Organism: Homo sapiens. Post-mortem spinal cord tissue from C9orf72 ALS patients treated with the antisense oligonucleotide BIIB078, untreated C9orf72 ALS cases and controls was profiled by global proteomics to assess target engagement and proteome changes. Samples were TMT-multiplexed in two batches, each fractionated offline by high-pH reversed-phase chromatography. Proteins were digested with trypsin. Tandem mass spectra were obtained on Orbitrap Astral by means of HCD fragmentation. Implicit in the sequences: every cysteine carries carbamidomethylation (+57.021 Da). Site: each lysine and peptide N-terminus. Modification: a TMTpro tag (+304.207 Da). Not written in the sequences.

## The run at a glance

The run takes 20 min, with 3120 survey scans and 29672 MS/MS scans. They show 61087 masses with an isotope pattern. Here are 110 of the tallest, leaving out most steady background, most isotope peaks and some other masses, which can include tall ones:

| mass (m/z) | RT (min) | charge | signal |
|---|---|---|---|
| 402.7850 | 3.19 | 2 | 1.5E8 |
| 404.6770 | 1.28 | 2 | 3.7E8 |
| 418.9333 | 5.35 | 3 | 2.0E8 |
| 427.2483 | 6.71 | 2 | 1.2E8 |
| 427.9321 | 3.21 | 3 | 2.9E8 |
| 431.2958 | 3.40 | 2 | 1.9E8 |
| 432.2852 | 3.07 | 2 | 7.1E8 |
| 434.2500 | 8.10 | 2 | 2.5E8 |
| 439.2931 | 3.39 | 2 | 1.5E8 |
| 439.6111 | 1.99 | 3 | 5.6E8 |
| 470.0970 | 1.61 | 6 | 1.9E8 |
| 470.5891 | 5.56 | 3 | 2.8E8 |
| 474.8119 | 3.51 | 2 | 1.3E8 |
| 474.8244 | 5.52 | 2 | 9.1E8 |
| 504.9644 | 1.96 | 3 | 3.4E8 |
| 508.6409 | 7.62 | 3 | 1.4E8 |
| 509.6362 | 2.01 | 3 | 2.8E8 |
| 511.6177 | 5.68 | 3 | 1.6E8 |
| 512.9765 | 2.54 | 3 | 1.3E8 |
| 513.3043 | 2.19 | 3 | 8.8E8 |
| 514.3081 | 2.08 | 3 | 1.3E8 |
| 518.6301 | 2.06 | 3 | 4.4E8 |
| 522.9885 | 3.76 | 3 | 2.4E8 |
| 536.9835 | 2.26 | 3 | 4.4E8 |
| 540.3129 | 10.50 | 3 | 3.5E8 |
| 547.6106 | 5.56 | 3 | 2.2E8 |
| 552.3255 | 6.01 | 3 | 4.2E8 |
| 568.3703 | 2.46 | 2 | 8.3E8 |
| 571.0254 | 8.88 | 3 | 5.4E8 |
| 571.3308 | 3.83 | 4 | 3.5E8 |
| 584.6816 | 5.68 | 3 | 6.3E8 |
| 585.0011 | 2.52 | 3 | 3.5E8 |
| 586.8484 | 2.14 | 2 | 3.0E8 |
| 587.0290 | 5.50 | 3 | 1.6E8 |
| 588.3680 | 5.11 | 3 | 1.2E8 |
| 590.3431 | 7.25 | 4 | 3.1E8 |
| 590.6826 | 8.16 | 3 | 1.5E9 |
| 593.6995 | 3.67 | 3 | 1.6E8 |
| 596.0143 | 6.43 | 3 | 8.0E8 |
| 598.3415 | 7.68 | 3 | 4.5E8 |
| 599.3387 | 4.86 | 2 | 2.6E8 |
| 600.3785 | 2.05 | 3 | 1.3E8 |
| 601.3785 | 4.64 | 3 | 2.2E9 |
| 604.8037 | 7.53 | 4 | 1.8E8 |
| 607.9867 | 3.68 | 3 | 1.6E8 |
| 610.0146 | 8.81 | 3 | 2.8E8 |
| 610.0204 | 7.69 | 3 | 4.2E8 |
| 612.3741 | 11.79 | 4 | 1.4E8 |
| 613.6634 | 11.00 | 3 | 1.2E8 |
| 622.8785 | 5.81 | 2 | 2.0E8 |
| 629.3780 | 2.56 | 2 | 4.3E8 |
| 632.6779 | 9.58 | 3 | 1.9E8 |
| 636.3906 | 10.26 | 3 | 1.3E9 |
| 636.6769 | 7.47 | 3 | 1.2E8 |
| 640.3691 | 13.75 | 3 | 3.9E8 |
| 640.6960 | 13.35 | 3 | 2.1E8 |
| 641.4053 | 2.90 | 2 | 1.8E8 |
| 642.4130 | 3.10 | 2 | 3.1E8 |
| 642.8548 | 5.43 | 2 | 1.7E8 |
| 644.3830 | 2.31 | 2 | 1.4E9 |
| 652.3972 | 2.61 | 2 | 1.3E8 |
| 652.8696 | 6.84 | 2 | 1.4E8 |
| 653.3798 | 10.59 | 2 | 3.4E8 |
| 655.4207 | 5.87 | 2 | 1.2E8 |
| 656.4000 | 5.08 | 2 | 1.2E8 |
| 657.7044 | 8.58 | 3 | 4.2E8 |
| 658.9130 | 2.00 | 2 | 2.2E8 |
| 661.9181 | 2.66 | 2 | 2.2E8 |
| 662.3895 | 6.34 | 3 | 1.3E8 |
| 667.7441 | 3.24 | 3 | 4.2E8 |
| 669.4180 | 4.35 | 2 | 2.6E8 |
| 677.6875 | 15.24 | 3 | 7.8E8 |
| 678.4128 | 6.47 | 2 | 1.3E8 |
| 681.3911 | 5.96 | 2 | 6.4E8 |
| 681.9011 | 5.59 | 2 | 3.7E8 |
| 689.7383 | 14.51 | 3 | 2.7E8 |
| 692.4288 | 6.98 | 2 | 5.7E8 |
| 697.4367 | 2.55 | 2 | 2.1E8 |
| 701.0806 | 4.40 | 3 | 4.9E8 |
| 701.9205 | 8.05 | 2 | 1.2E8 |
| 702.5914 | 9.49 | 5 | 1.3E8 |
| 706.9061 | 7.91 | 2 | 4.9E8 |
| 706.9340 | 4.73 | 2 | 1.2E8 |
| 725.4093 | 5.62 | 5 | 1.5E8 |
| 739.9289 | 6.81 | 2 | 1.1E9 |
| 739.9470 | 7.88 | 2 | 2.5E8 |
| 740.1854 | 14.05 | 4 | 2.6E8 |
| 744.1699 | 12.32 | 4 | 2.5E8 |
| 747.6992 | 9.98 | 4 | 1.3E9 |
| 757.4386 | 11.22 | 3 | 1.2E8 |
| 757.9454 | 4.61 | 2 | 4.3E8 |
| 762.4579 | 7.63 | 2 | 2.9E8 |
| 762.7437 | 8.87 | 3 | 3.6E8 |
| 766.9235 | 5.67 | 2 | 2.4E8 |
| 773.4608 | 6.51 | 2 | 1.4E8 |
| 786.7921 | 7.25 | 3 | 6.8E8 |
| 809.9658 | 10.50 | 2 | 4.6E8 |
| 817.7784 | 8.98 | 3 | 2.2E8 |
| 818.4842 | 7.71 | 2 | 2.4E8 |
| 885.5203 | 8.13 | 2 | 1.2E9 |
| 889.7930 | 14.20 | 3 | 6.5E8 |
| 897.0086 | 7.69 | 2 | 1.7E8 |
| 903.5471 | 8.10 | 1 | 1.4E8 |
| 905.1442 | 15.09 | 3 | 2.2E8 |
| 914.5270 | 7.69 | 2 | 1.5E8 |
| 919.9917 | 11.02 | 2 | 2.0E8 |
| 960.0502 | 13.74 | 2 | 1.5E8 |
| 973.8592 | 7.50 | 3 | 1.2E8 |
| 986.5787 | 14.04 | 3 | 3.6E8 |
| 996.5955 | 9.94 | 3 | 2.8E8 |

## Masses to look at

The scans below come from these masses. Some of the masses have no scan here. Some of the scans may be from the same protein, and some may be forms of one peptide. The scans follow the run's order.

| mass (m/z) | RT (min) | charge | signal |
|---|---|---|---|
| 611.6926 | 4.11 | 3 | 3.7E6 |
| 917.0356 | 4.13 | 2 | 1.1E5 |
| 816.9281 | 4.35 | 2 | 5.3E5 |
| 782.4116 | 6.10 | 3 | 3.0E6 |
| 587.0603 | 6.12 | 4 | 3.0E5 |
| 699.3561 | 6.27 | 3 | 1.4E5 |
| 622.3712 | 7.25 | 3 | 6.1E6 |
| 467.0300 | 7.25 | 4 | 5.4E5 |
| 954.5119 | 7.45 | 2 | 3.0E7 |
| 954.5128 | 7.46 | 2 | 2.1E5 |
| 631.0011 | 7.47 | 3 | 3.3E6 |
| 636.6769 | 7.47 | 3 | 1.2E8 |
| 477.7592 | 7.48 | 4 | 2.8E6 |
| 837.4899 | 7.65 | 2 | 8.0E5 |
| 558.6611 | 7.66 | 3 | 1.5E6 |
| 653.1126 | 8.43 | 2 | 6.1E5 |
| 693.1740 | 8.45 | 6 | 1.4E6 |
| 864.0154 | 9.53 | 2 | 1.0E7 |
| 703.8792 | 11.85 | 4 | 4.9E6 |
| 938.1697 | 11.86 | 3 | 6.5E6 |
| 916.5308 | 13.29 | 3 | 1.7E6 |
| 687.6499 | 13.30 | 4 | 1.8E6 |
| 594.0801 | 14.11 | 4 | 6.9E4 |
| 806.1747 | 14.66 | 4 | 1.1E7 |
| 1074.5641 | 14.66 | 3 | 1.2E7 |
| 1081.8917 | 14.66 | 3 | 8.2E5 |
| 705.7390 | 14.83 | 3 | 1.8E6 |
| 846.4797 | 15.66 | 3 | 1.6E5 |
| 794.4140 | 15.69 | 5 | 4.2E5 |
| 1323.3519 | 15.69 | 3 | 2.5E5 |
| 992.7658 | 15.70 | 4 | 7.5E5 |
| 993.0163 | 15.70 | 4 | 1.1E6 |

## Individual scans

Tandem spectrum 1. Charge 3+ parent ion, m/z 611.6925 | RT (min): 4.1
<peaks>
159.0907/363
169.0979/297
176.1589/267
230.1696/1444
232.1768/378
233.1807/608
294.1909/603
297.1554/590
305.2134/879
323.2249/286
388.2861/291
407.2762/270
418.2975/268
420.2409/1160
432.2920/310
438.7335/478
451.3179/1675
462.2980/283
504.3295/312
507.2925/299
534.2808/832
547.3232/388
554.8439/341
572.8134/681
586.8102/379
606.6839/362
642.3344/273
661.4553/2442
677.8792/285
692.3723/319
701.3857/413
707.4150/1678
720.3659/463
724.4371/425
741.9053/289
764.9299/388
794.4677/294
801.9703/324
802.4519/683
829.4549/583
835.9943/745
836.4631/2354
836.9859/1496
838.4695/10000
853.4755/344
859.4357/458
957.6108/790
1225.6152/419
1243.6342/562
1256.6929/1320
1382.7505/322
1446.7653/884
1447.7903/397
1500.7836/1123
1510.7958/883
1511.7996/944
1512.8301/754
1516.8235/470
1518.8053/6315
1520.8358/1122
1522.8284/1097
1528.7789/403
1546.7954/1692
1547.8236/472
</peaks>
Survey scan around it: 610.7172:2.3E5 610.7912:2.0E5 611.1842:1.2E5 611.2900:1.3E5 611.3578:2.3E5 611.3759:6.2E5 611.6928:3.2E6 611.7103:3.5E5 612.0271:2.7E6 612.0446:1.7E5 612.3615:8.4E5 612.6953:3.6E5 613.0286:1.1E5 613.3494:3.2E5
What it could be:
#1 DNWRPAQPLK (confidence 0.99)
Source protein: Carbonic anhydrase 2 (CA2, P00918)
Peak identities:
W immonium: 159.0907
cleaved tag: 305.2134
b1: 420.2409
b4^2+: 438.7335
y1: 451.3179
b2: 534.2808
b7^2+: 586.8102
y3: 661.4553
a3: 692.3723
y9^2+: 707.4150
b3: 720.3659
b4-NH3: 859.4357
y6: 957.6108
b9: 1382.7505

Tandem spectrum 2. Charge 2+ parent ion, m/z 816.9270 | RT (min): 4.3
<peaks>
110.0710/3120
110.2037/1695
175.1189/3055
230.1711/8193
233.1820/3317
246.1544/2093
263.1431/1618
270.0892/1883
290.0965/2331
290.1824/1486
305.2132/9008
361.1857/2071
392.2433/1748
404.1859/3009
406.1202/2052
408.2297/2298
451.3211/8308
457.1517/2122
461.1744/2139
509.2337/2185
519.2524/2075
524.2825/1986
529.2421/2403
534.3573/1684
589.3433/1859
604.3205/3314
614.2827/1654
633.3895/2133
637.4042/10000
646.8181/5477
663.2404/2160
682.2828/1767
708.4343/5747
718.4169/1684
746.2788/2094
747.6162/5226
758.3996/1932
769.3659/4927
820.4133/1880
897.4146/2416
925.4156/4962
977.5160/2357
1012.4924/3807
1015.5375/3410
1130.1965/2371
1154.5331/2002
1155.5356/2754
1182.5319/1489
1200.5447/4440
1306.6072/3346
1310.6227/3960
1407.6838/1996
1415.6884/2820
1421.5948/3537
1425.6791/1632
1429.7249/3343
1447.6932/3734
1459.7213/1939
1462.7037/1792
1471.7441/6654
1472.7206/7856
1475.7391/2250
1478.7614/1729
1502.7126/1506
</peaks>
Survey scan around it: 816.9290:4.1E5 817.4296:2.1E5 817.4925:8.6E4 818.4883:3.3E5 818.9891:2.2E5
What it could be:
#1 SCNMQAWK (confidence 0.95)
Source protein: Malonyl-CoA-acyl carrier protein transacylase, mitochondrial (MCAT, Q8IVS2)
Peak identities:
cleaved tag: 305.2132
b1: 392.2433
y1: 451.3211
a2: 524.2825
y2: 637.4042
y3: 708.4343
b5: 925.4156
a7: 1154.5331
a7 isotope: 1155.5356
b7: 1182.5319

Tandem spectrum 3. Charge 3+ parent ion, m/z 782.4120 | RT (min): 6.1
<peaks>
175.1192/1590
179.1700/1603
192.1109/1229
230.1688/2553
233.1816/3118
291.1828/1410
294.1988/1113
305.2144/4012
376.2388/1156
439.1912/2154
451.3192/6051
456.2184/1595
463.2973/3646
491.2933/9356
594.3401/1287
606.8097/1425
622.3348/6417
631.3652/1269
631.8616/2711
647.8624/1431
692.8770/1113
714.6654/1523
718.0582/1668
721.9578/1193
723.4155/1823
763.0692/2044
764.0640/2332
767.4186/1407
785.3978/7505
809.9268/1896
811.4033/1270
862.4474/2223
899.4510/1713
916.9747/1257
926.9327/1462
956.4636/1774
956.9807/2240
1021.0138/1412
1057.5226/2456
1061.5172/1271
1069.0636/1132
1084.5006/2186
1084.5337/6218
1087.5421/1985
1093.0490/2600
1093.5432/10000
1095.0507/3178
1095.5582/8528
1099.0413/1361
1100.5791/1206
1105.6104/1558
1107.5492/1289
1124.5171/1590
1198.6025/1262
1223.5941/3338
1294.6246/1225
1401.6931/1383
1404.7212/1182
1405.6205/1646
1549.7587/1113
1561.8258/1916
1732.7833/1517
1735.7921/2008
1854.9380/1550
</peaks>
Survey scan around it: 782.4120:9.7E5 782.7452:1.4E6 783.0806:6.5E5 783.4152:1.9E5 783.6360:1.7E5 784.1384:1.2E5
What it could be:
#1 WMYPSDRPLQSNDK (confidence 0.99)
Source protein: Rabphilin-3A (RPH3A, Q9Y2J0)
Peak identities:
cleaved tag: 305.2144
y1: 451.3192
int PSDR: 456.2184
a1: 463.2973
b1: 491.2933
a2: 594.3401
b2: 622.3348
y8^2+: 631.3652
y4: 767.4186
b3: 785.3978
y12^2+: 862.4474
b6: 1084.5006
y7: 1105.6104
b7-NH3: 1223.5941
y13: 1854.9380

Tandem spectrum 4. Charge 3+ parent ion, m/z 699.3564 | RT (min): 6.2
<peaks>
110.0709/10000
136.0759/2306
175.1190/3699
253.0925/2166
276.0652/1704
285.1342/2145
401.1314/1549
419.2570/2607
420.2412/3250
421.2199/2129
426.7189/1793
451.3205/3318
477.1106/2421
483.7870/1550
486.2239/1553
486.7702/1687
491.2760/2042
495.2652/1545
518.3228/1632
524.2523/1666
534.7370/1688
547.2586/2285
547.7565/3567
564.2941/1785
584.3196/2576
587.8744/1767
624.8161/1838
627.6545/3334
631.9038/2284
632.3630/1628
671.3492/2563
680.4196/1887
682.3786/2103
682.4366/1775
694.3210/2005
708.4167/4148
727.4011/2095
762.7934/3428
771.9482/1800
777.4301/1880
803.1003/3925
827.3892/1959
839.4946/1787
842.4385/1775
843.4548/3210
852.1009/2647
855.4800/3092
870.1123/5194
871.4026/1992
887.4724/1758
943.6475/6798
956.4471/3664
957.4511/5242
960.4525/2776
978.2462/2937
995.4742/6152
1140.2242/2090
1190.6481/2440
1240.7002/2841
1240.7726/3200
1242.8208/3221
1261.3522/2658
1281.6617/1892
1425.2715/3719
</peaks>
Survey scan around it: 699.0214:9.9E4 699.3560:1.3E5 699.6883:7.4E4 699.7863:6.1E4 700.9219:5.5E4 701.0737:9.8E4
What it could be:
#1 NVCYDHFFPVSHIR picked at isotope +1 (confidence 0.99)
Source protein: Gap junction beta-6 protein (GJB6, O95452)
Peak identities:
H immonium: 110.0709
Y immonium: 136.0759
y1: 175.1190
b1: 419.2570
int PVSH: 421.2199
y4-NH3: 495.2652
b2: 518.3228
b6^2+: 547.2586
b6^2+ isotope: 547.7565
b8^2+: 694.3210
y6: 708.4167
b11-NH3^2+: 827.3892
y7: 855.4800
b5: 956.4471
b5 isotope: 957.4511

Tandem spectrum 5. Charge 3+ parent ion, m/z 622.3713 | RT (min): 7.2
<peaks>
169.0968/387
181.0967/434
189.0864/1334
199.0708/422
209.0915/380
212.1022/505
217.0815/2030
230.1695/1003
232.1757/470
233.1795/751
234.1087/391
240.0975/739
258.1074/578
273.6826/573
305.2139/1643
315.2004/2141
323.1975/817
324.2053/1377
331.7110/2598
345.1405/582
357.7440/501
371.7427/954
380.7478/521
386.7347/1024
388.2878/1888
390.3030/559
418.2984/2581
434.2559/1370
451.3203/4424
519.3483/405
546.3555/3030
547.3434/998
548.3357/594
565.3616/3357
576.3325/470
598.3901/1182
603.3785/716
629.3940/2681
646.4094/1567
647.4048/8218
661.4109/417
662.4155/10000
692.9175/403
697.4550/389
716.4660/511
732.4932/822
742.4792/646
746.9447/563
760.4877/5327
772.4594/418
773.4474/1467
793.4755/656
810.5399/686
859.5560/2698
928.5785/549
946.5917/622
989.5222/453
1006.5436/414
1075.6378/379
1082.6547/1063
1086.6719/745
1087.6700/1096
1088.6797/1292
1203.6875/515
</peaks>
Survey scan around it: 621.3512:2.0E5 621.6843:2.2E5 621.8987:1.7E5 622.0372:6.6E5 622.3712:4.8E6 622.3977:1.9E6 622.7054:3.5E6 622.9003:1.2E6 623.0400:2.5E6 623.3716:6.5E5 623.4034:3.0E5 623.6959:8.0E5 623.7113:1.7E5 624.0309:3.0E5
What it could be:
#1 LQTLVSEQPNK (confidence 0.99)
Source protein: Kinectin (KTN1, Q86UP2)
Peak identities:
int SE-CO: 189.0864
int SE-H2O: 199.0708
int PN: 212.1022
int SE: 217.0815
int EQ-H2O: 240.0975
int EQ: 258.1074
cleaved tag: 305.2139
y3-NH3^2+: 323.1975
y3^2+: 331.7110
int SEQ: 345.1405
a1: 390.3030
b1: 418.2984
y1: 451.3203
b2: 546.3555
y2-NH3: 548.3357
y2: 565.3616
b3-H2O: 629.3940
b3: 647.4048
y3: 662.4155
a4: 732.4932
b4-H2O: 742.4792
b4: 760.4877
y4-H2O: 772.4594
y4-NH3: 773.4474
b5: 859.5560
b6-H2O: 928.5785
b6: 946.5917
y6-NH3: 989.5222
y6: 1006.5436
b7: 1075.6378
b8: 1203.6875

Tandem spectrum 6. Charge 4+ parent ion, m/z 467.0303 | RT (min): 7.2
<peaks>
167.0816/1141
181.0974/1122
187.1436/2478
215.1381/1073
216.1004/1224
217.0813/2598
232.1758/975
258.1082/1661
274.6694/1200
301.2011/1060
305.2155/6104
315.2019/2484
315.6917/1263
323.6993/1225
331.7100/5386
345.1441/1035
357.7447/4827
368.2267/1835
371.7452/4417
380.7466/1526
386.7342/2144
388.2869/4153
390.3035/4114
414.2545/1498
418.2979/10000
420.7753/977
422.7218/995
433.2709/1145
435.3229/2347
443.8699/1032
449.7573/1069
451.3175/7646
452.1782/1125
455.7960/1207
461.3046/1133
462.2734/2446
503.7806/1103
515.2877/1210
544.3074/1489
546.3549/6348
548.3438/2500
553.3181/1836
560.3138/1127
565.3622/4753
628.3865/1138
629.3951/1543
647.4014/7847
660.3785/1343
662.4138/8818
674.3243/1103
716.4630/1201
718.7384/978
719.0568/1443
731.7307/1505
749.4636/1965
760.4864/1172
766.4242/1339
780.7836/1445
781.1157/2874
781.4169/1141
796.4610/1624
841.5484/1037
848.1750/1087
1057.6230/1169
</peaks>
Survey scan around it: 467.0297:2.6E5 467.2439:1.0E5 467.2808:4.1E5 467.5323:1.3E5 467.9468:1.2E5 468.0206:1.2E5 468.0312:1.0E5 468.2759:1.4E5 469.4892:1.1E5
Same neutral mass as scan 5, at another charge and at about the same time. Shared peaks include scan 5's b1, b2, b3, b4, y1, y2, y3 and y3^2+.
What it could be:
#1 LQTLVSEQPNK (confidence 0.99)
Source protein: Kinectin (KTN1, Q86UP2)
Peak identities:
int TL-CO: 187.1436
int TL: 215.1381
int SE: 217.0813
int EQ: 258.1082
y2-NH3^2+: 274.6694
cleaved tag: 305.2155
y3^2+: 331.7100
a1: 390.3035
b1: 418.2979
y1: 451.3175
y6^2+: 503.7806
y7-H2O^2+: 544.3074
b2: 546.3549
y2: 565.3622
b3-H2O: 629.3951
b3: 647.4014
y9^2+: 660.3785
y3: 662.4138
b4: 760.4864
b5-H2O: 841.5484
b7-H2O: 1057.6230

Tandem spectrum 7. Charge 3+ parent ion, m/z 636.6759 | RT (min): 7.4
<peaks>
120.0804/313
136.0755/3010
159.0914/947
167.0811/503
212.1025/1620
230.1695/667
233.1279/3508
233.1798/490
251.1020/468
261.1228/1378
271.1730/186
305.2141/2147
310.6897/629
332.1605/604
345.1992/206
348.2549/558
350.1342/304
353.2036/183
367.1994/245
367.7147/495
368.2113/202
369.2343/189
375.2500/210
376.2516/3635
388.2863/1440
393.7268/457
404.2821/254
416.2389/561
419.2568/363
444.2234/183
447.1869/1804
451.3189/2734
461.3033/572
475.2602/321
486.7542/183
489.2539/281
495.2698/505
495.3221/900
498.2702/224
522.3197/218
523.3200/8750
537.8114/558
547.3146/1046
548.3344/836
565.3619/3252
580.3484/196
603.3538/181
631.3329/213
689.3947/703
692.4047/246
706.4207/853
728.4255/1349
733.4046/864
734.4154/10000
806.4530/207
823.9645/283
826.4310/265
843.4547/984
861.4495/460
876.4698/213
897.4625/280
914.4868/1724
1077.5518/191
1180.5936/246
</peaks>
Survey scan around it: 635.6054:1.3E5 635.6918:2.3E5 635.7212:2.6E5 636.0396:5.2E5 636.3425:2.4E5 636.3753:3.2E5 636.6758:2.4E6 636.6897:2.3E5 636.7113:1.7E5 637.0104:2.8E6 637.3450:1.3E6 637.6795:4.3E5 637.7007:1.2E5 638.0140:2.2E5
What it could be:
#1 AFPNPYADYNK (confidence 0.99)
Source protein: Glutathione S-transferase LANCL1 (LANCL1, O43813)
Peak identities:
F immonium: 120.0804
Y immonium: 136.0755
int PN: 212.1025
int PY-CO: 233.1279
int PY: 261.1228
cleaved tag: 305.2141
int PYA: 332.1605
a1: 348.2549
int YAD: 350.1342
b1: 376.2516
int PYAD: 447.1869
y1: 451.3189
a2: 495.3221
b2: 523.3200
y2-NH3: 548.3344
y2: 565.3619
a4: 706.4207
y3: 728.4255
b4: 734.4154
y4-NH3: 826.4310
y4: 843.4547
y5-NH3: 897.4625
y5: 914.4868
y6: 1077.5518
b8: 1180.5936

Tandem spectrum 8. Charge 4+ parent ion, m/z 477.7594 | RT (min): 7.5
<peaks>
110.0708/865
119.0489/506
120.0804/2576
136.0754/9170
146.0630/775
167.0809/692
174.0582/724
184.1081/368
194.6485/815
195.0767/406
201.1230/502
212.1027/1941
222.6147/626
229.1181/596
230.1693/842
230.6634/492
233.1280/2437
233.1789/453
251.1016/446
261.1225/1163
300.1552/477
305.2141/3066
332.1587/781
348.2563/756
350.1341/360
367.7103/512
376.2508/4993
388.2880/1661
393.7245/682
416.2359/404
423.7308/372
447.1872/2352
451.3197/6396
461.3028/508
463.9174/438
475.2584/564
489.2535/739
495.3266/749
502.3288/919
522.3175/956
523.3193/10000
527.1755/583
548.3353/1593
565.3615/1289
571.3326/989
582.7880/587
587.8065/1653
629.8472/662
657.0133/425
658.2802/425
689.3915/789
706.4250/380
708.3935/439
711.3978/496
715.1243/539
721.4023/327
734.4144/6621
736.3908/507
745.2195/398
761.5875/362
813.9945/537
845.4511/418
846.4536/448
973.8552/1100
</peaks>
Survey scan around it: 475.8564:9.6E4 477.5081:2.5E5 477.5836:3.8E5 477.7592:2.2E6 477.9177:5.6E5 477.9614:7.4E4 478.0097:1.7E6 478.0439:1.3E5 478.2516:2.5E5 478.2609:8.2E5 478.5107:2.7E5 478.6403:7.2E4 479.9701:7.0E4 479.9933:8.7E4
Same neutral mass as scan 7, at another charge and at about the same time. Shared peaks include that scan's b1, b2, b4, y1 and y2.
What it could be:
#1 AFPNPYADYNK (confidence 0.99)
Source protein: Glutathione S-transferase LANCL1 (LANCL1, O43813)
Peak identities:
F immonium: 120.0804
Y immonium: 136.0754
int PN-CO: 184.1081
int PN: 212.1027
int PY-CO: 233.1280
int PY: 261.1225
cleaved tag: 305.2141
int PYA: 332.1587
a1: 348.2563
int YAD: 350.1341
b1: 376.2508
int PYAD: 447.1872
y1: 451.3197
a2: 495.3266
b2: 523.3193
y2-NH3: 548.3353
y2: 565.3615
y7^2+: 587.8065
int PNPYAD: 658.2802
y3-NH3: 711.3978
b4: 734.4144

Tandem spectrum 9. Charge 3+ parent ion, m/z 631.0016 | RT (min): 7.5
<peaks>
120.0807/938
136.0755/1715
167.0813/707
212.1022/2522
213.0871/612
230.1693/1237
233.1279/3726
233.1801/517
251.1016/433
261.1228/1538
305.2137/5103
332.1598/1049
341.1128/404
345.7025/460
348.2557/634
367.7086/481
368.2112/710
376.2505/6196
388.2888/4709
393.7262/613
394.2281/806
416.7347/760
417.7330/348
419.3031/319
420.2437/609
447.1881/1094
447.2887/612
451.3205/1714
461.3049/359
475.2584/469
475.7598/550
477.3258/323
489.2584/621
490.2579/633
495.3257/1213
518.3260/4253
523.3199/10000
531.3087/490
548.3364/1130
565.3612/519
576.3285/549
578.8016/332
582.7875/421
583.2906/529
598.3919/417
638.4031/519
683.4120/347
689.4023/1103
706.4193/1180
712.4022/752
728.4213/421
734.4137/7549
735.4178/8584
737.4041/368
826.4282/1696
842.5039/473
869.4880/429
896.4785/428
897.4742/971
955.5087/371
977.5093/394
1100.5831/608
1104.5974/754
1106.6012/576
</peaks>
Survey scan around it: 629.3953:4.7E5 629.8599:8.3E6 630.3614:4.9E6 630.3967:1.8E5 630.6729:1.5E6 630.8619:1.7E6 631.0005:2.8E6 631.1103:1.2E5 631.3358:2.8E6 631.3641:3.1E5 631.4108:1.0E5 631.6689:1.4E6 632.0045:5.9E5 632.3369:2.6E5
What it could be: unassigned

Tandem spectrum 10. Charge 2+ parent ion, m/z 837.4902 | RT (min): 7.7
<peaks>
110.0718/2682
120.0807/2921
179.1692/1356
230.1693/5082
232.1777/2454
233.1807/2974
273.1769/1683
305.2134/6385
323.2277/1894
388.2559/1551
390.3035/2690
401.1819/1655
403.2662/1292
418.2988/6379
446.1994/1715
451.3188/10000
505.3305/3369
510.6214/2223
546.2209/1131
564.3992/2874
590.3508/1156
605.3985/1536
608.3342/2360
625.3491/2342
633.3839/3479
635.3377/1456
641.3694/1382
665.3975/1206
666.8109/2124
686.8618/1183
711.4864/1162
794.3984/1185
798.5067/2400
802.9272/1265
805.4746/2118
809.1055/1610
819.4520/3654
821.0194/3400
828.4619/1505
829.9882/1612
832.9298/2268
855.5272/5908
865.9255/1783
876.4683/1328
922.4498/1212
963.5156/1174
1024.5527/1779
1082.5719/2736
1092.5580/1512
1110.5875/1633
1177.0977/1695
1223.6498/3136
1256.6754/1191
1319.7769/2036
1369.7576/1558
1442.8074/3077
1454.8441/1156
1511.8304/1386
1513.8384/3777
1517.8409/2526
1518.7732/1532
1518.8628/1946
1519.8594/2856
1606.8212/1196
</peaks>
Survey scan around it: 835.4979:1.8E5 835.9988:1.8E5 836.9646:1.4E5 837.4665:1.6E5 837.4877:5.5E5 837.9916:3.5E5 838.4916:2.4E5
What it could be:
#1 LSQADGSFLK (confidence 0.99)
Source protein: Utrophin (UTRN, P46939)
Peak identities:
F immonium: 120.0807
cleaved tag: 305.2134
a1: 390.3035
b1: 418.2988
y1: 451.3188
b2: 505.3305
y2: 564.3992
a3: 605.3985
b3: 633.3839
y3: 711.4864
y4: 798.5067
b5: 819.4520
y5: 855.5272
b6: 876.4683
b7: 963.5156
y7-NH3: 1024.5527
a8: 1082.5719
b8-H2O: 1092.5580
b8: 1110.5875
b9: 1223.6498
y9: 1256.6754

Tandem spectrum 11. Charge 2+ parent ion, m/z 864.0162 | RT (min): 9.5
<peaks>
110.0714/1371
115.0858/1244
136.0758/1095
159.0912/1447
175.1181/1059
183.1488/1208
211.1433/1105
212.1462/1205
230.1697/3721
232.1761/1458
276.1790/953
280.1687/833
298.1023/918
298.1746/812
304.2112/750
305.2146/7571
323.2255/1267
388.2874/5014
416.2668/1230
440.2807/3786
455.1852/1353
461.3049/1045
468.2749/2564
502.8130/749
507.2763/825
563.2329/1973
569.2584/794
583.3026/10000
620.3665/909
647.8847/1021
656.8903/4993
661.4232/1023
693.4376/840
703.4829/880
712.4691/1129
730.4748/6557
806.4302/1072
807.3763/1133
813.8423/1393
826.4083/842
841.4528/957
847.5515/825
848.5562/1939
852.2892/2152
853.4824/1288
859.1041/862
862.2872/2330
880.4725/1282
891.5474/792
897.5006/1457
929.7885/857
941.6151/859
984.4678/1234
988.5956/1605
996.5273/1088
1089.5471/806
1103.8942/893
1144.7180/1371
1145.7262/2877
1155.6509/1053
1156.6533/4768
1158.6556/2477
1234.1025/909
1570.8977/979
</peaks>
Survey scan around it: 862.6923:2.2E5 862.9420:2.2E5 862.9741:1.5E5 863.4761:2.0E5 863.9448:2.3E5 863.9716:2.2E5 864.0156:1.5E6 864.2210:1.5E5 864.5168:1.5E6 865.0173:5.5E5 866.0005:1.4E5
What it could be:
#1 YDPSLKPLSV (confidence 0.40)
#2 anything else (confidence 0.60)
Source protein: Carbonic anhydrase 2 (CA2, P00918), if the peptide is right
Peak identities:
Y immonium: 136.0758
int PSL: 298.1746
cleaved tag: 305.2146
a1: 440.2807
b1: 468.2749
b2: 583.3026
b6-H2O^2+: 647.8847
b6^2+: 656.8903
int PSLK: 730.4748
y5: 847.5515
b5: 880.4725
y8: 1144.7180

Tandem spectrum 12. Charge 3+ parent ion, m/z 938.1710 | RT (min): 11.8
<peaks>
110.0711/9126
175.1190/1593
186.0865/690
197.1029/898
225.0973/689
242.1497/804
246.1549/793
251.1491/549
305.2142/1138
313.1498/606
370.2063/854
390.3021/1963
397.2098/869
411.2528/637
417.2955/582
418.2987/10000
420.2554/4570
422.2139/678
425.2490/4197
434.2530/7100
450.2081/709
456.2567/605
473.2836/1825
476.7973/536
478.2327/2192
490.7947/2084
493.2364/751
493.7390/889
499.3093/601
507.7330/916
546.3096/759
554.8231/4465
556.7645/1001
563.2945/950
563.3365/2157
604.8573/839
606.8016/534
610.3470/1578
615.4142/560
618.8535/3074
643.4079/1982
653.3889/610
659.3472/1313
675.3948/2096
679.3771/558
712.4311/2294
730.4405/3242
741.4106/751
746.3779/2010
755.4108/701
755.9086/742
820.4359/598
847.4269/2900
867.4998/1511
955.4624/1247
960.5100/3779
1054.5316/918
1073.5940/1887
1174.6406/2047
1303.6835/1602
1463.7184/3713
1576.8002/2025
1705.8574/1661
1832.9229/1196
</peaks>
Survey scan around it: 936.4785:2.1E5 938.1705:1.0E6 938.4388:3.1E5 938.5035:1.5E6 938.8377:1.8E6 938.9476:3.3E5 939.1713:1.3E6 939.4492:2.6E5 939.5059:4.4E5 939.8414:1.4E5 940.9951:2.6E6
What it could be:
#1 IPQSHIQQICETILTSGENLAR (confidence 0.99)
Source protein: Glutathione S-transferase LANCL1 (LANCL1, O43813)
Peak identities:
H immonium: 110.0711
y1: 175.1190
int SH-CO: 197.1029
int SH: 225.0973
int IQ: 242.1497
y2: 246.1549
int HI: 251.1491
cleaved tag: 305.2142
int PQS: 313.1498
int IQQ: 370.2063
a1: 390.3021
b1: 418.2987
b5-H2O^2+: 425.2490
b5^2+: 434.2530
int PQSH: 450.2081
y4-NH3: 456.2567
y4: 473.2836
b6^2+: 490.7947
b7-NH3^2+: 546.3096
b7^2+: 554.8231
int PQSHI: 563.2945
b8-NH3^2+: 610.3470
a3: 615.4142
b8^2+: 618.8535
b3: 643.4079
y6: 659.3472
b9^2+: 675.3948
b4-H2O: 712.4311
b4: 730.4405
y7: 746.3779
b10^2+: 755.4108
b10^2+ isotope: 755.9086
y8: 847.4269
b5: 867.4998
y9: 960.5100
y10: 1073.5940
y11: 1174.6406
y12: 1303.6835
y13: 1463.7184
y14: 1576.8002
y16: 1832.9229

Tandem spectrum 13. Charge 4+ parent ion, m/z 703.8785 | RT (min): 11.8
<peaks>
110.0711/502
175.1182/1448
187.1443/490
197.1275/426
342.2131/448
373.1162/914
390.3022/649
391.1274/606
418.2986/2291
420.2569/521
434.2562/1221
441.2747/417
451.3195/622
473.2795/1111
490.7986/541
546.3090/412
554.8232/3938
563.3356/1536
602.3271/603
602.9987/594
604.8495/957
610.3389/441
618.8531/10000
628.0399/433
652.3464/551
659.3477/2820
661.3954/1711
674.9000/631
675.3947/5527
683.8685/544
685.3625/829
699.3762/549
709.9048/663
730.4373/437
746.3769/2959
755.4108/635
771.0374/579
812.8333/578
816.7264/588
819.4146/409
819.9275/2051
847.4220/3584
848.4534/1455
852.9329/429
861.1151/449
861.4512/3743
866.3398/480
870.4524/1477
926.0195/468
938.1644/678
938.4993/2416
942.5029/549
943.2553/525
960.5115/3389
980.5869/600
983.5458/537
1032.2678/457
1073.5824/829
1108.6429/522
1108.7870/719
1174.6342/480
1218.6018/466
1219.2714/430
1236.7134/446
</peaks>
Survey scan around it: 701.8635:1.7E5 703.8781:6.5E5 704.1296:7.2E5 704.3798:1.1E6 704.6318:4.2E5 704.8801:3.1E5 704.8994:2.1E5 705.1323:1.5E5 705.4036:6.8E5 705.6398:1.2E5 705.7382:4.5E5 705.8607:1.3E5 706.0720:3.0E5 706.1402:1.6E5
Same neutral mass as scan 12, in a different charge state and at about the same time. Shared peaks include scan 12's y1, y4, y6, y7, y8, y9, y10 and y11.
What it could be:
#1 IPQSHIQQICETILTSGENLAR (confidence 0.99)
Source protein: Glutathione S-transferase LANCL1 (LANCL1, O43813)
Peak identities:
H immonium: 110.0711
y1: 175.1182
y3-NH3: 342.2131
int CET-H2O: 373.1162
a1: 390.3022
int CET: 391.1274
b1: 418.2986
b5^2+: 434.2562
y4: 473.2795
b6^2+: 490.7986
b7-NH3^2+: 546.3090
b7^2+: 554.8232
y5: 602.3271
b8-NH3^2+: 610.3389
b8^2+: 618.8531
y12^2+: 652.3464
y6: 659.3477
b9^2+: 675.3947
parent-H2O^4+: 699.3762
b4: 730.4373
y7: 746.3769
b10^2+: 755.4108
b11^2+: 819.9275
y8: 847.4220
y15^2+: 852.9329
b12-H2O^2+: 861.4512
b12^2+: 870.4524
parent^3+: 938.1644
y9-H2O: 942.5029
y9: 960.5115
b6: 980.5869
b14^2+: 983.5458
y10: 1073.5824
b7: 1108.6429
y11: 1174.6342
b8: 1236.7134

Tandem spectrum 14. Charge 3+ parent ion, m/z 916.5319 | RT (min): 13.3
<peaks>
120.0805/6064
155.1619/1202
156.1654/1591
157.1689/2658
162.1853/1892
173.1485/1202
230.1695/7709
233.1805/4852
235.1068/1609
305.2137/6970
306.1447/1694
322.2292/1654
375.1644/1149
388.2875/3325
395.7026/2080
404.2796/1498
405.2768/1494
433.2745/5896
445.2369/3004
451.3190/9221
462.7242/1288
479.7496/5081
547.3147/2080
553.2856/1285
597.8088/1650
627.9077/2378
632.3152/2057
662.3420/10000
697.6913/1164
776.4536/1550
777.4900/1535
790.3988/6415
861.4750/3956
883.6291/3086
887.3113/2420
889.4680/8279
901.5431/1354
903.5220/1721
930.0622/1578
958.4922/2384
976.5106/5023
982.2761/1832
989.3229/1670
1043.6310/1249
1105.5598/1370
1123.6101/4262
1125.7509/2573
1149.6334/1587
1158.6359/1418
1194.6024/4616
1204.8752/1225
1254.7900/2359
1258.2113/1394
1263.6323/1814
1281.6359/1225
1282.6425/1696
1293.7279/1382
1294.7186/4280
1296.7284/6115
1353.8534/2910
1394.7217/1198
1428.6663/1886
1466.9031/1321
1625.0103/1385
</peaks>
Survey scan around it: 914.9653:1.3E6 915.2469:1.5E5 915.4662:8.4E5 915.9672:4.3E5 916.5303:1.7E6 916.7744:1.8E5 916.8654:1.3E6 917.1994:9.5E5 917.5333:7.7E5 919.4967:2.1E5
What it could be:
#1 QNDQVSFASLVEELKK (confidence 0.99)
Source protein: Kinectin (KTN1, Q86UP2)
Peak identities:
F immonium: 120.0805
int SF: 235.1068
cleaved tag: 305.2137
int SFA: 306.1447
a1: 405.2768
b1: 433.2745
y1: 451.3190
b2: 547.3147
b3: 662.3420
y8^2+: 777.4900
b4: 790.3988
a5: 861.4750
y2: 883.6291
b5: 889.4680
y11^2+: 930.0622
b6-H2O: 958.4922
b6: 976.5106
y13^2+: 1043.6310
b7-H2O: 1105.5598
y4: 1125.7509
y15-NH3^2+: 1149.6334
b8: 1194.6024
y5: 1254.7900
b9-H2O: 1263.6323
b9: 1281.6359
b9 isotope: 1282.6425
y6: 1353.8534
b10: 1394.7217
y9: 1625.0103

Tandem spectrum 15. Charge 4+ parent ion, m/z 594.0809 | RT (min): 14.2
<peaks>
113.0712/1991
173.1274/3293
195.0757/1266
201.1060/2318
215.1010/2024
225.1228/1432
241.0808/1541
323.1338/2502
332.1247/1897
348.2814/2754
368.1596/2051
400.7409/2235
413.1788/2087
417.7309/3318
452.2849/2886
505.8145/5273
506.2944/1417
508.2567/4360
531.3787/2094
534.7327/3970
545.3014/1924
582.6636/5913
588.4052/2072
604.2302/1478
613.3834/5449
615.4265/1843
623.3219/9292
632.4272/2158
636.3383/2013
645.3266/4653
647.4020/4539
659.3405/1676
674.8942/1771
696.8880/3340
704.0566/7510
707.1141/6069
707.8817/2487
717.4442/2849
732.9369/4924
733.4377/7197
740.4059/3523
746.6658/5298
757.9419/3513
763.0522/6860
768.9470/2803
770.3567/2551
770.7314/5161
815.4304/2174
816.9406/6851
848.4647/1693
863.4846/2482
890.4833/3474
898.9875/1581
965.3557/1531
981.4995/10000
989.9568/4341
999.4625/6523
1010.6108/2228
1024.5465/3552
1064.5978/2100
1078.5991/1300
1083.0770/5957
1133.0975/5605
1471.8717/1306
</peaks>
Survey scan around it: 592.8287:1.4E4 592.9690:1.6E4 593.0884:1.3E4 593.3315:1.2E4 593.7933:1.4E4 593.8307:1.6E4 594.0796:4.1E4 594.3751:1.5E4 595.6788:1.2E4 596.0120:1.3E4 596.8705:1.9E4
What it could be: none found

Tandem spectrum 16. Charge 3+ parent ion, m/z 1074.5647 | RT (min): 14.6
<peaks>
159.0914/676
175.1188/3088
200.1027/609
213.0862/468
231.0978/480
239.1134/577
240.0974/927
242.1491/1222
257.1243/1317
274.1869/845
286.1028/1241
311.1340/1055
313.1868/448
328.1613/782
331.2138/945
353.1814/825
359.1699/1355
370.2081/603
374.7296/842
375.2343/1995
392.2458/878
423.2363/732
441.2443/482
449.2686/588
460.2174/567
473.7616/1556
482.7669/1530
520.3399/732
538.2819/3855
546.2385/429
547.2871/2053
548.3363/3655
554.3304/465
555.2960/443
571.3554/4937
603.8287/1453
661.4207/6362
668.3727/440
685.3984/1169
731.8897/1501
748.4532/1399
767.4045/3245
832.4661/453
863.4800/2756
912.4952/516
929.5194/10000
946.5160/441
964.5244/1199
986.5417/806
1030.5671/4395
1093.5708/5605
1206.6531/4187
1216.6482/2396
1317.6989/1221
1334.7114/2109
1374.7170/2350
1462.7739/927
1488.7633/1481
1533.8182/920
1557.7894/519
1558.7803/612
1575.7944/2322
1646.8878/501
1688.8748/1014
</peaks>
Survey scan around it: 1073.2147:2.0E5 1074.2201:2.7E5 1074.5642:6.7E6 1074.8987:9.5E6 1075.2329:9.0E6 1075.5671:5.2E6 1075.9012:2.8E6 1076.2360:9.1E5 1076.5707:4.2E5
What it could be:
#1 SGVISDTELQQALSNGTWTPFNPVTVR (confidence 0.99)
Source protein: Programmed cell death protein 6 (PDCD6, O75340)
Peak identities:
W immonium: 159.0914
y1: 175.1188
int QA: 200.1027
int TE-H2O: 213.0862
int TE: 231.0978
int LQ: 242.1491
int QQ: 257.1243
y2: 274.1869
int QAL: 313.1868
int QQA: 328.1613
int PFN: 359.1699
int LQQ: 370.2081
y3: 375.2343
b1: 392.2458
int LQQA: 441.2443
b2: 449.2686
int TPFN: 460.2174
a3: 520.3399
b3: 548.3363
y5-NH3: 554.3304
int PFNPV: 555.2960
y5: 571.3554
b4: 661.4207
y6-NH3: 668.3727
y6: 685.3984
b5: 748.4532
y7: 832.4661
b6: 863.4800
y8-NH3: 912.4952
y8: 929.5194
b7-H2O: 946.5160
b7: 964.5244
y9: 1030.5671
b8: 1093.5708
b9: 1206.6531
y10: 1216.6482
y11: 1317.6989
b10: 1334.7114
y12: 1374.7170
b11: 1462.7739
y13: 1488.7633
b12: 1533.8182
y14-H2O: 1557.7894
y14-H2O isotope: 1558.7803
y14: 1575.7944
b13: 1646.8878
y15: 1688.8748

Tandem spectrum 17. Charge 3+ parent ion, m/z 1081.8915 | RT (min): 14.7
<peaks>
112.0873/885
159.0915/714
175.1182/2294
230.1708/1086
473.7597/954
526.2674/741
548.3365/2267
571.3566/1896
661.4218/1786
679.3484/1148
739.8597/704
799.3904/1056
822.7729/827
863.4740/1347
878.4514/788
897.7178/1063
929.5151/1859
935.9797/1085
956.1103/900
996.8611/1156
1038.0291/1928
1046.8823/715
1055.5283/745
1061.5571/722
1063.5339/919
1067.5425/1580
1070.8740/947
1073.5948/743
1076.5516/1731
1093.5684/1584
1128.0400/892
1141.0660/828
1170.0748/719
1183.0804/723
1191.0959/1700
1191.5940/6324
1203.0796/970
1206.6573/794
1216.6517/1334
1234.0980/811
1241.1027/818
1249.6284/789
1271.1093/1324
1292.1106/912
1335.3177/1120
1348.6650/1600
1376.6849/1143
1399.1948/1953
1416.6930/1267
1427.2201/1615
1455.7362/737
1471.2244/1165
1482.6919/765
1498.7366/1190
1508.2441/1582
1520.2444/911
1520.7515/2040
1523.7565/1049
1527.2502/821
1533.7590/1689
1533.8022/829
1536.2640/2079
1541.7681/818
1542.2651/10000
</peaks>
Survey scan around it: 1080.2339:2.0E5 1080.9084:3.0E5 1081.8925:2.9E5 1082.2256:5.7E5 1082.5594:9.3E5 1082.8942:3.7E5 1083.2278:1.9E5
What it could be: unidentified

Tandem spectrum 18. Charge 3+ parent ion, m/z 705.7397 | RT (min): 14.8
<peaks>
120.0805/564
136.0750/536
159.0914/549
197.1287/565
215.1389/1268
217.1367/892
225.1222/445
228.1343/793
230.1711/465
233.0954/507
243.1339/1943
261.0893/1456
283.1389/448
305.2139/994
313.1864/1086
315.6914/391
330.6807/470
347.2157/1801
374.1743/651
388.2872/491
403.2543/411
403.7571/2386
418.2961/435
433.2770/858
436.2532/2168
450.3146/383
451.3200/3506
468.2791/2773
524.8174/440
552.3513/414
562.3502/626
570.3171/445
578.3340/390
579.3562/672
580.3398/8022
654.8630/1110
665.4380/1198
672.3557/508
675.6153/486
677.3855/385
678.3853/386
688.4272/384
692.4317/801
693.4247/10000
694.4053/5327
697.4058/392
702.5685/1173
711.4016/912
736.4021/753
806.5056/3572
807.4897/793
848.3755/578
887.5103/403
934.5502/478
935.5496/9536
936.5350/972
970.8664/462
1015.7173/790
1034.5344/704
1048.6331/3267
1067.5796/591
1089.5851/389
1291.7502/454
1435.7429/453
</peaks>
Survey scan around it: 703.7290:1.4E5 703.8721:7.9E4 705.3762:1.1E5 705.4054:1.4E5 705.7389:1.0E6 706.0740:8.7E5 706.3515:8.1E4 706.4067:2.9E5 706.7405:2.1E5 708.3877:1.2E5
What it could be:
#1 QFLIEIMEINEK (confidence 0.99)
Source protein: Iron-sulfur cluster co-chaperone protein HscB (HSCB, Q8IWL3)
Peak identities:
F immonium: 120.0805
int IE-CO: 215.1389
int IE-H2O: 225.1222
int IN: 228.1343
int ME-CO: 233.0954
int IE: 243.1339
int ME: 261.0893
cleaved tag: 305.2139
int EIM: 374.1743
b1: 433.2770
y1: 451.3200
a2: 552.3513
y2-H2O: 562.3502
b2: 580.3398
a3: 665.4380
y3-NH3: 677.3855
b3: 693.4247
y3: 694.4053
b4: 806.5056
y4: 807.4897
b5: 935.5496
y5: 936.5350
b6: 1048.6331
y6: 1067.5796

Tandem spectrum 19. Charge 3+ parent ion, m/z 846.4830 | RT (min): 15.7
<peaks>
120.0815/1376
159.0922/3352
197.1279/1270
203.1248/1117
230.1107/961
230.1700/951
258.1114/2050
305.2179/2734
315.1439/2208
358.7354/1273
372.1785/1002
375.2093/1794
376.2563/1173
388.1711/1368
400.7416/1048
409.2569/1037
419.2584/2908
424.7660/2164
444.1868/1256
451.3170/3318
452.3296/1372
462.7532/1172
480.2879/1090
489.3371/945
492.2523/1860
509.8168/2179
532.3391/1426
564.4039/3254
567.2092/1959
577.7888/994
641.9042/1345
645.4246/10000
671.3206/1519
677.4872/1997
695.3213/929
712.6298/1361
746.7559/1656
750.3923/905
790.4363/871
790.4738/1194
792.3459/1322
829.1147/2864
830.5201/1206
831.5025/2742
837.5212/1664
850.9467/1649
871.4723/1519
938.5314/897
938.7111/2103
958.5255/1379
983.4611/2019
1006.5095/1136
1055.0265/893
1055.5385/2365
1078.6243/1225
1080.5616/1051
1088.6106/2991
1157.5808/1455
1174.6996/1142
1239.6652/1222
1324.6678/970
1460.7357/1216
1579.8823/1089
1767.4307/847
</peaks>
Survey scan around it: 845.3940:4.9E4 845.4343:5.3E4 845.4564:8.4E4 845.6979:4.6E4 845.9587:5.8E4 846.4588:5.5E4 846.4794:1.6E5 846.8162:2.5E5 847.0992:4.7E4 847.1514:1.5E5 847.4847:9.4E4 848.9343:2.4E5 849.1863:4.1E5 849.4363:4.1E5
What it could be:
#1 NILWQELLEEQCLLK (confidence 0.99)
Source protein: Utrophin (UTRN, P46939)
Peak identities:
W immonium: 159.0922
int LEE: 372.1785
b1: 419.2584
int WQE: 444.1868
y1: 451.3170
b2: 532.3391
y2: 564.4039
b3: 645.4246
y3: 677.4872
b4: 831.5025
y4: 837.5212
b6: 1088.6106

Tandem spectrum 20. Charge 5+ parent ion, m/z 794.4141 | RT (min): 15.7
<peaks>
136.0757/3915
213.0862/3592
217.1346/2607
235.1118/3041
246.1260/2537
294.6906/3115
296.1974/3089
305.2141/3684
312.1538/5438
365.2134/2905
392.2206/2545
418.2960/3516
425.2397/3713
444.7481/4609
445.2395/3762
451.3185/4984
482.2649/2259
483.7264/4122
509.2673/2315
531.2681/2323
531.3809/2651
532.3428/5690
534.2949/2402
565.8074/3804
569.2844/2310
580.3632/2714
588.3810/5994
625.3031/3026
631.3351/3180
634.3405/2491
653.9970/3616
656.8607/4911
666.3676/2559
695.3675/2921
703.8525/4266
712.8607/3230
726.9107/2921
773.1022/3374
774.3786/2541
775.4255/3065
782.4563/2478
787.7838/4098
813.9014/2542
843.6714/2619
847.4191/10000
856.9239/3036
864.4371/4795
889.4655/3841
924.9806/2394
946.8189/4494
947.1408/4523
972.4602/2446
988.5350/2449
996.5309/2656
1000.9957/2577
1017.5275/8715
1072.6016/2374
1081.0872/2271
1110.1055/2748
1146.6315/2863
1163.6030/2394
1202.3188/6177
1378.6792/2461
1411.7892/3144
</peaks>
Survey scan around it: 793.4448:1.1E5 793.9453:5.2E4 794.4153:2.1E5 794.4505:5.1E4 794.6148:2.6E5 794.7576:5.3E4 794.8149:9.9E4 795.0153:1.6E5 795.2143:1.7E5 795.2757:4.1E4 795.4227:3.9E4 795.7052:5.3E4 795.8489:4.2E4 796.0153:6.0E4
What it could be:
#1 LNQNDQLLSVPDVINCLTTTYDGLEQMHK (confidence 0.99)
Source protein: Utrophin (UTRN, P46939)
Peak identities:
Y immonium: 136.0757
y2^2+: 294.6906
cleaved tag: 305.2141
int VPD: 312.1538
b1: 418.2960
int PDVI: 425.2397
y1: 451.3185
y10^3+: 509.2673
b2: 532.3428
y2: 588.3810
y8^2+: 631.3351
y9-H2O^2+: 703.8525
y9^2+: 712.8607
y11^2+: 813.9014
y12^2+: 864.4371
b5: 889.4655
y22^3+: 946.8189
y14^2+: 1000.9957
b6: 1017.5275
y7: 1146.6315
b10-H2O: 1411.7892

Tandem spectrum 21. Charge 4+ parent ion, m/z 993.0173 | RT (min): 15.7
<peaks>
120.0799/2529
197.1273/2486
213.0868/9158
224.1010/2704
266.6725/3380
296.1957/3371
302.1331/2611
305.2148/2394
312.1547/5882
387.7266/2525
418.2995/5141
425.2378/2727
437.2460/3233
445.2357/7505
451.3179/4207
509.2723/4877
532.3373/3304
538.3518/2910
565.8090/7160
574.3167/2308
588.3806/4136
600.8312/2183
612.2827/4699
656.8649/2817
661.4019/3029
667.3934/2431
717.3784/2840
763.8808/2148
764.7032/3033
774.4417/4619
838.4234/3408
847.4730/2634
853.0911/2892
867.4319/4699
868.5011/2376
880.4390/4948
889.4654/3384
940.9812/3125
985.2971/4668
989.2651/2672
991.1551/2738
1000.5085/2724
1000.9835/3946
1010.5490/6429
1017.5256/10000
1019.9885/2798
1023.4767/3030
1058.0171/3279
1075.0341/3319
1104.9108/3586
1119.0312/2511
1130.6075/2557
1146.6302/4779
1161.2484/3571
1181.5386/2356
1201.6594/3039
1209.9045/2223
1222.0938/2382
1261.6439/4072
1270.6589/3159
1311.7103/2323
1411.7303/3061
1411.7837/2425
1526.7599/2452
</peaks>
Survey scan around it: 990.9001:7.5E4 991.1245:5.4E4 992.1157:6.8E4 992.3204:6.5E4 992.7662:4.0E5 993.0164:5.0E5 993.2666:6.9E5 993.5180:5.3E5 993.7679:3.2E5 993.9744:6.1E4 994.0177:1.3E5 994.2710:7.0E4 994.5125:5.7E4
What it could be:
#1 LNQNDQLLSVPDVINCLTTTYDGLEQMHK picked at isotope +1 (confidence 0.90)
Source protein: Utrophin (UTRN, P46939)
Peak identities:
cleaved tag: 305.2148
int VPD: 312.1547
b1: 418.2995
int PDVI: 425.2378
y1: 451.3179
b2: 532.3373
y2: 588.3806
b4: 774.4417
y4: 847.4730
b5: 889.4654
b6-NH3: 1000.5085
y14^2+: 1000.9835
b6: 1017.5256
y15^2+: 1058.0171
b7: 1130.6075
y7: 1146.6302
y8: 1261.6439
b10-H2O: 1411.7837

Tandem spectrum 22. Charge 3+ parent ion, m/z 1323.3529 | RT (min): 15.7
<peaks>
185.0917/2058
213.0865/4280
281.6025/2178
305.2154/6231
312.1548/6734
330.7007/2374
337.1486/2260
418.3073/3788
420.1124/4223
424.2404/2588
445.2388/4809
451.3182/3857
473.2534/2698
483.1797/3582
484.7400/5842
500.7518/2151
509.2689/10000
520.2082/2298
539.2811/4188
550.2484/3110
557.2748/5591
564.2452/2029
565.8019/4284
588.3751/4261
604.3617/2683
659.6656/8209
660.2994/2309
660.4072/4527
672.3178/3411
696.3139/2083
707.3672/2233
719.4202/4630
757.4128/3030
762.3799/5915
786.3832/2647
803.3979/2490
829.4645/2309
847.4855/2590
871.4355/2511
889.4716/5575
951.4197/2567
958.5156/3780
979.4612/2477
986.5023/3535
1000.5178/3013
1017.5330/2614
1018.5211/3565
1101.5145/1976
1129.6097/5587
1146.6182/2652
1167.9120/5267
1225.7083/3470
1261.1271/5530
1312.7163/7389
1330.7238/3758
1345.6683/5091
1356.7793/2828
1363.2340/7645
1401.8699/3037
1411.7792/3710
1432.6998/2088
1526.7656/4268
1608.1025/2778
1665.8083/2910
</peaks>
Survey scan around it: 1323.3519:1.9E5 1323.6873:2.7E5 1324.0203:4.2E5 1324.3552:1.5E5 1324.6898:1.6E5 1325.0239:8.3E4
The same neutral mass as scan 20, at another charge and at about the same time. Shared peaks include scan 20's b5, b6, y1, y2 and y7.
What it could be:
#1 LNQNDQLLSVPDVINCLTTTYDGLEQMHK (confidence 0.90)
Source protein: Utrophin (UTRN, P46939)
Peak identities:
cleaved tag: 305.2154
int VPD: 312.1548
y4^2+: 424.2404
y1: 451.3182
int PDVIN: 539.2811
y2: 588.3751
b3: 660.4072
y3: 719.4202
b4-NH3: 757.4128
y4-H2O: 829.4645
y4: 847.4855
b5: 889.4716
y5-H2O: 958.5156
b6-NH3: 1000.5178
b6: 1017.5330
y7-NH3: 1129.6097
y7: 1146.6182
b8-H2O: 1225.7083
y19-H2O^2+: 1261.1271
b9-H2O: 1312.7163
b9: 1330.7238
b10-H2O: 1411.7792

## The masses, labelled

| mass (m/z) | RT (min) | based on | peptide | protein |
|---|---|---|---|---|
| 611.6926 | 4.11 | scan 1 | DNWRPAQPLK | CA2 |
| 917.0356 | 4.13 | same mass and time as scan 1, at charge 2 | DNWRPAQPLK | CA2 |
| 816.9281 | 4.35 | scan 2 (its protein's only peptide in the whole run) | SCNMQAWK | MCAT (rests on one peptide) |
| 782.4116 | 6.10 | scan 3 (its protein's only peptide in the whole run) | WMYPSDRPLQSNDK | RPH3A (rests on one peptide) |
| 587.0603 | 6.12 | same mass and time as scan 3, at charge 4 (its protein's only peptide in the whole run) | WMYPSDRPLQSNDK | RPH3A (rests on one peptide) |
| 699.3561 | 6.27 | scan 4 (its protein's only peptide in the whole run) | NVCYDHFFPVSHIR picked at isotope +1 | GJB6 (rests on one peptide) |
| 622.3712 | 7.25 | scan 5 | LQTLVSEQPNK | KTN1 |
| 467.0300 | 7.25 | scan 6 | LQTLVSEQPNK | KTN1 |
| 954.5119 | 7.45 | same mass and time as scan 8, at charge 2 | AFPNPYADYNK | LANCL1 |
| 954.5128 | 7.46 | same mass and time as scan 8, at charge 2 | AFPNPYADYNK | LANCL1 |
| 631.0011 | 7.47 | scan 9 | unassigned | - |
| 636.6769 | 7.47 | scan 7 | AFPNPYADYNK | LANCL1 |
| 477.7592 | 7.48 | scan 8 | AFPNPYADYNK | LANCL1 |
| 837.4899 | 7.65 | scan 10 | LSQADGSFLK | UTRN |
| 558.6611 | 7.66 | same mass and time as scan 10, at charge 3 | LSQADGSFLK | UTRN |
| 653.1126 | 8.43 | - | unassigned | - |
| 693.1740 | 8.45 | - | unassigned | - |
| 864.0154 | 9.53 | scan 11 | YDPSLKPLSV (only a guess) | CA2, if the peptide is right |
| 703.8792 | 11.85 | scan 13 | IPQSHIQQICETILTSGENLAR | LANCL1 |
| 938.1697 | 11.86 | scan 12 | IPQSHIQQICETILTSGENLAR | LANCL1 |
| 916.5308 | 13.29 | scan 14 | QNDQVSFASLVEELKK | KTN1 |
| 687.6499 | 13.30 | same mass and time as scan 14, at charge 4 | QNDQVSFASLVEELKK | KTN1 |
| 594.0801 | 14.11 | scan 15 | unassigned | - |
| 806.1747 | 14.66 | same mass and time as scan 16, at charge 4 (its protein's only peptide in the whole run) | SGVISDTELQQALSNGTWTPFNPVTVR | PDCD6 (rests on one peptide) |
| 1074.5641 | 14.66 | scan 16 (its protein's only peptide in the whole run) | SGVISDTELQQALSNGTWTPFNPVTVR | PDCD6 (rests on one peptide) |
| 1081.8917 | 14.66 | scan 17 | unassigned | - |
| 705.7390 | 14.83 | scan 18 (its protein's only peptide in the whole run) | QFLIEIMEINEK | HSCB (rests on one peptide) |
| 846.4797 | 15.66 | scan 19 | NILWQELLEEQCLLK | UTRN |
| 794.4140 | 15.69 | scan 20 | LNQNDQLLSVPDVINCLTTTYDGLEQMHK | UTRN |
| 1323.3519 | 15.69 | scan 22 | LNQNDQLLSVPDVINCLTTTYDGLEQMHK | UTRN |
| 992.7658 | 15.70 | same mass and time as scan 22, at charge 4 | LNQNDQLLSVPDVINCLTTTYDGLEQMHK | UTRN |
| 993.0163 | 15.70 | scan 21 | LNQNDQLLSVPDVINCLTTTYDGLEQMHK picked at isotope +1 | UTRN |

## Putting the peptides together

- Scans 5, 6 and 14: 2 peptides of Kinectin (KTN1, Q86UP2). These scans cover residues 717-727 and 786-801 of its 1357 residues.
- Scans 7, 8, 12 and 13: 2 peptides of Glutathione S-transferase LANCL1 (LANCL1, O43813). These scans cover residues 5-15 and 174-195 of its 399 residues.
- Scans 10, 19, 20, 21 and 22: 3 peptides of Utrophin (UTRN, P46939). These scans cover residues 528-542, 2046-2055 and 2895-2923 of its 3433 residues.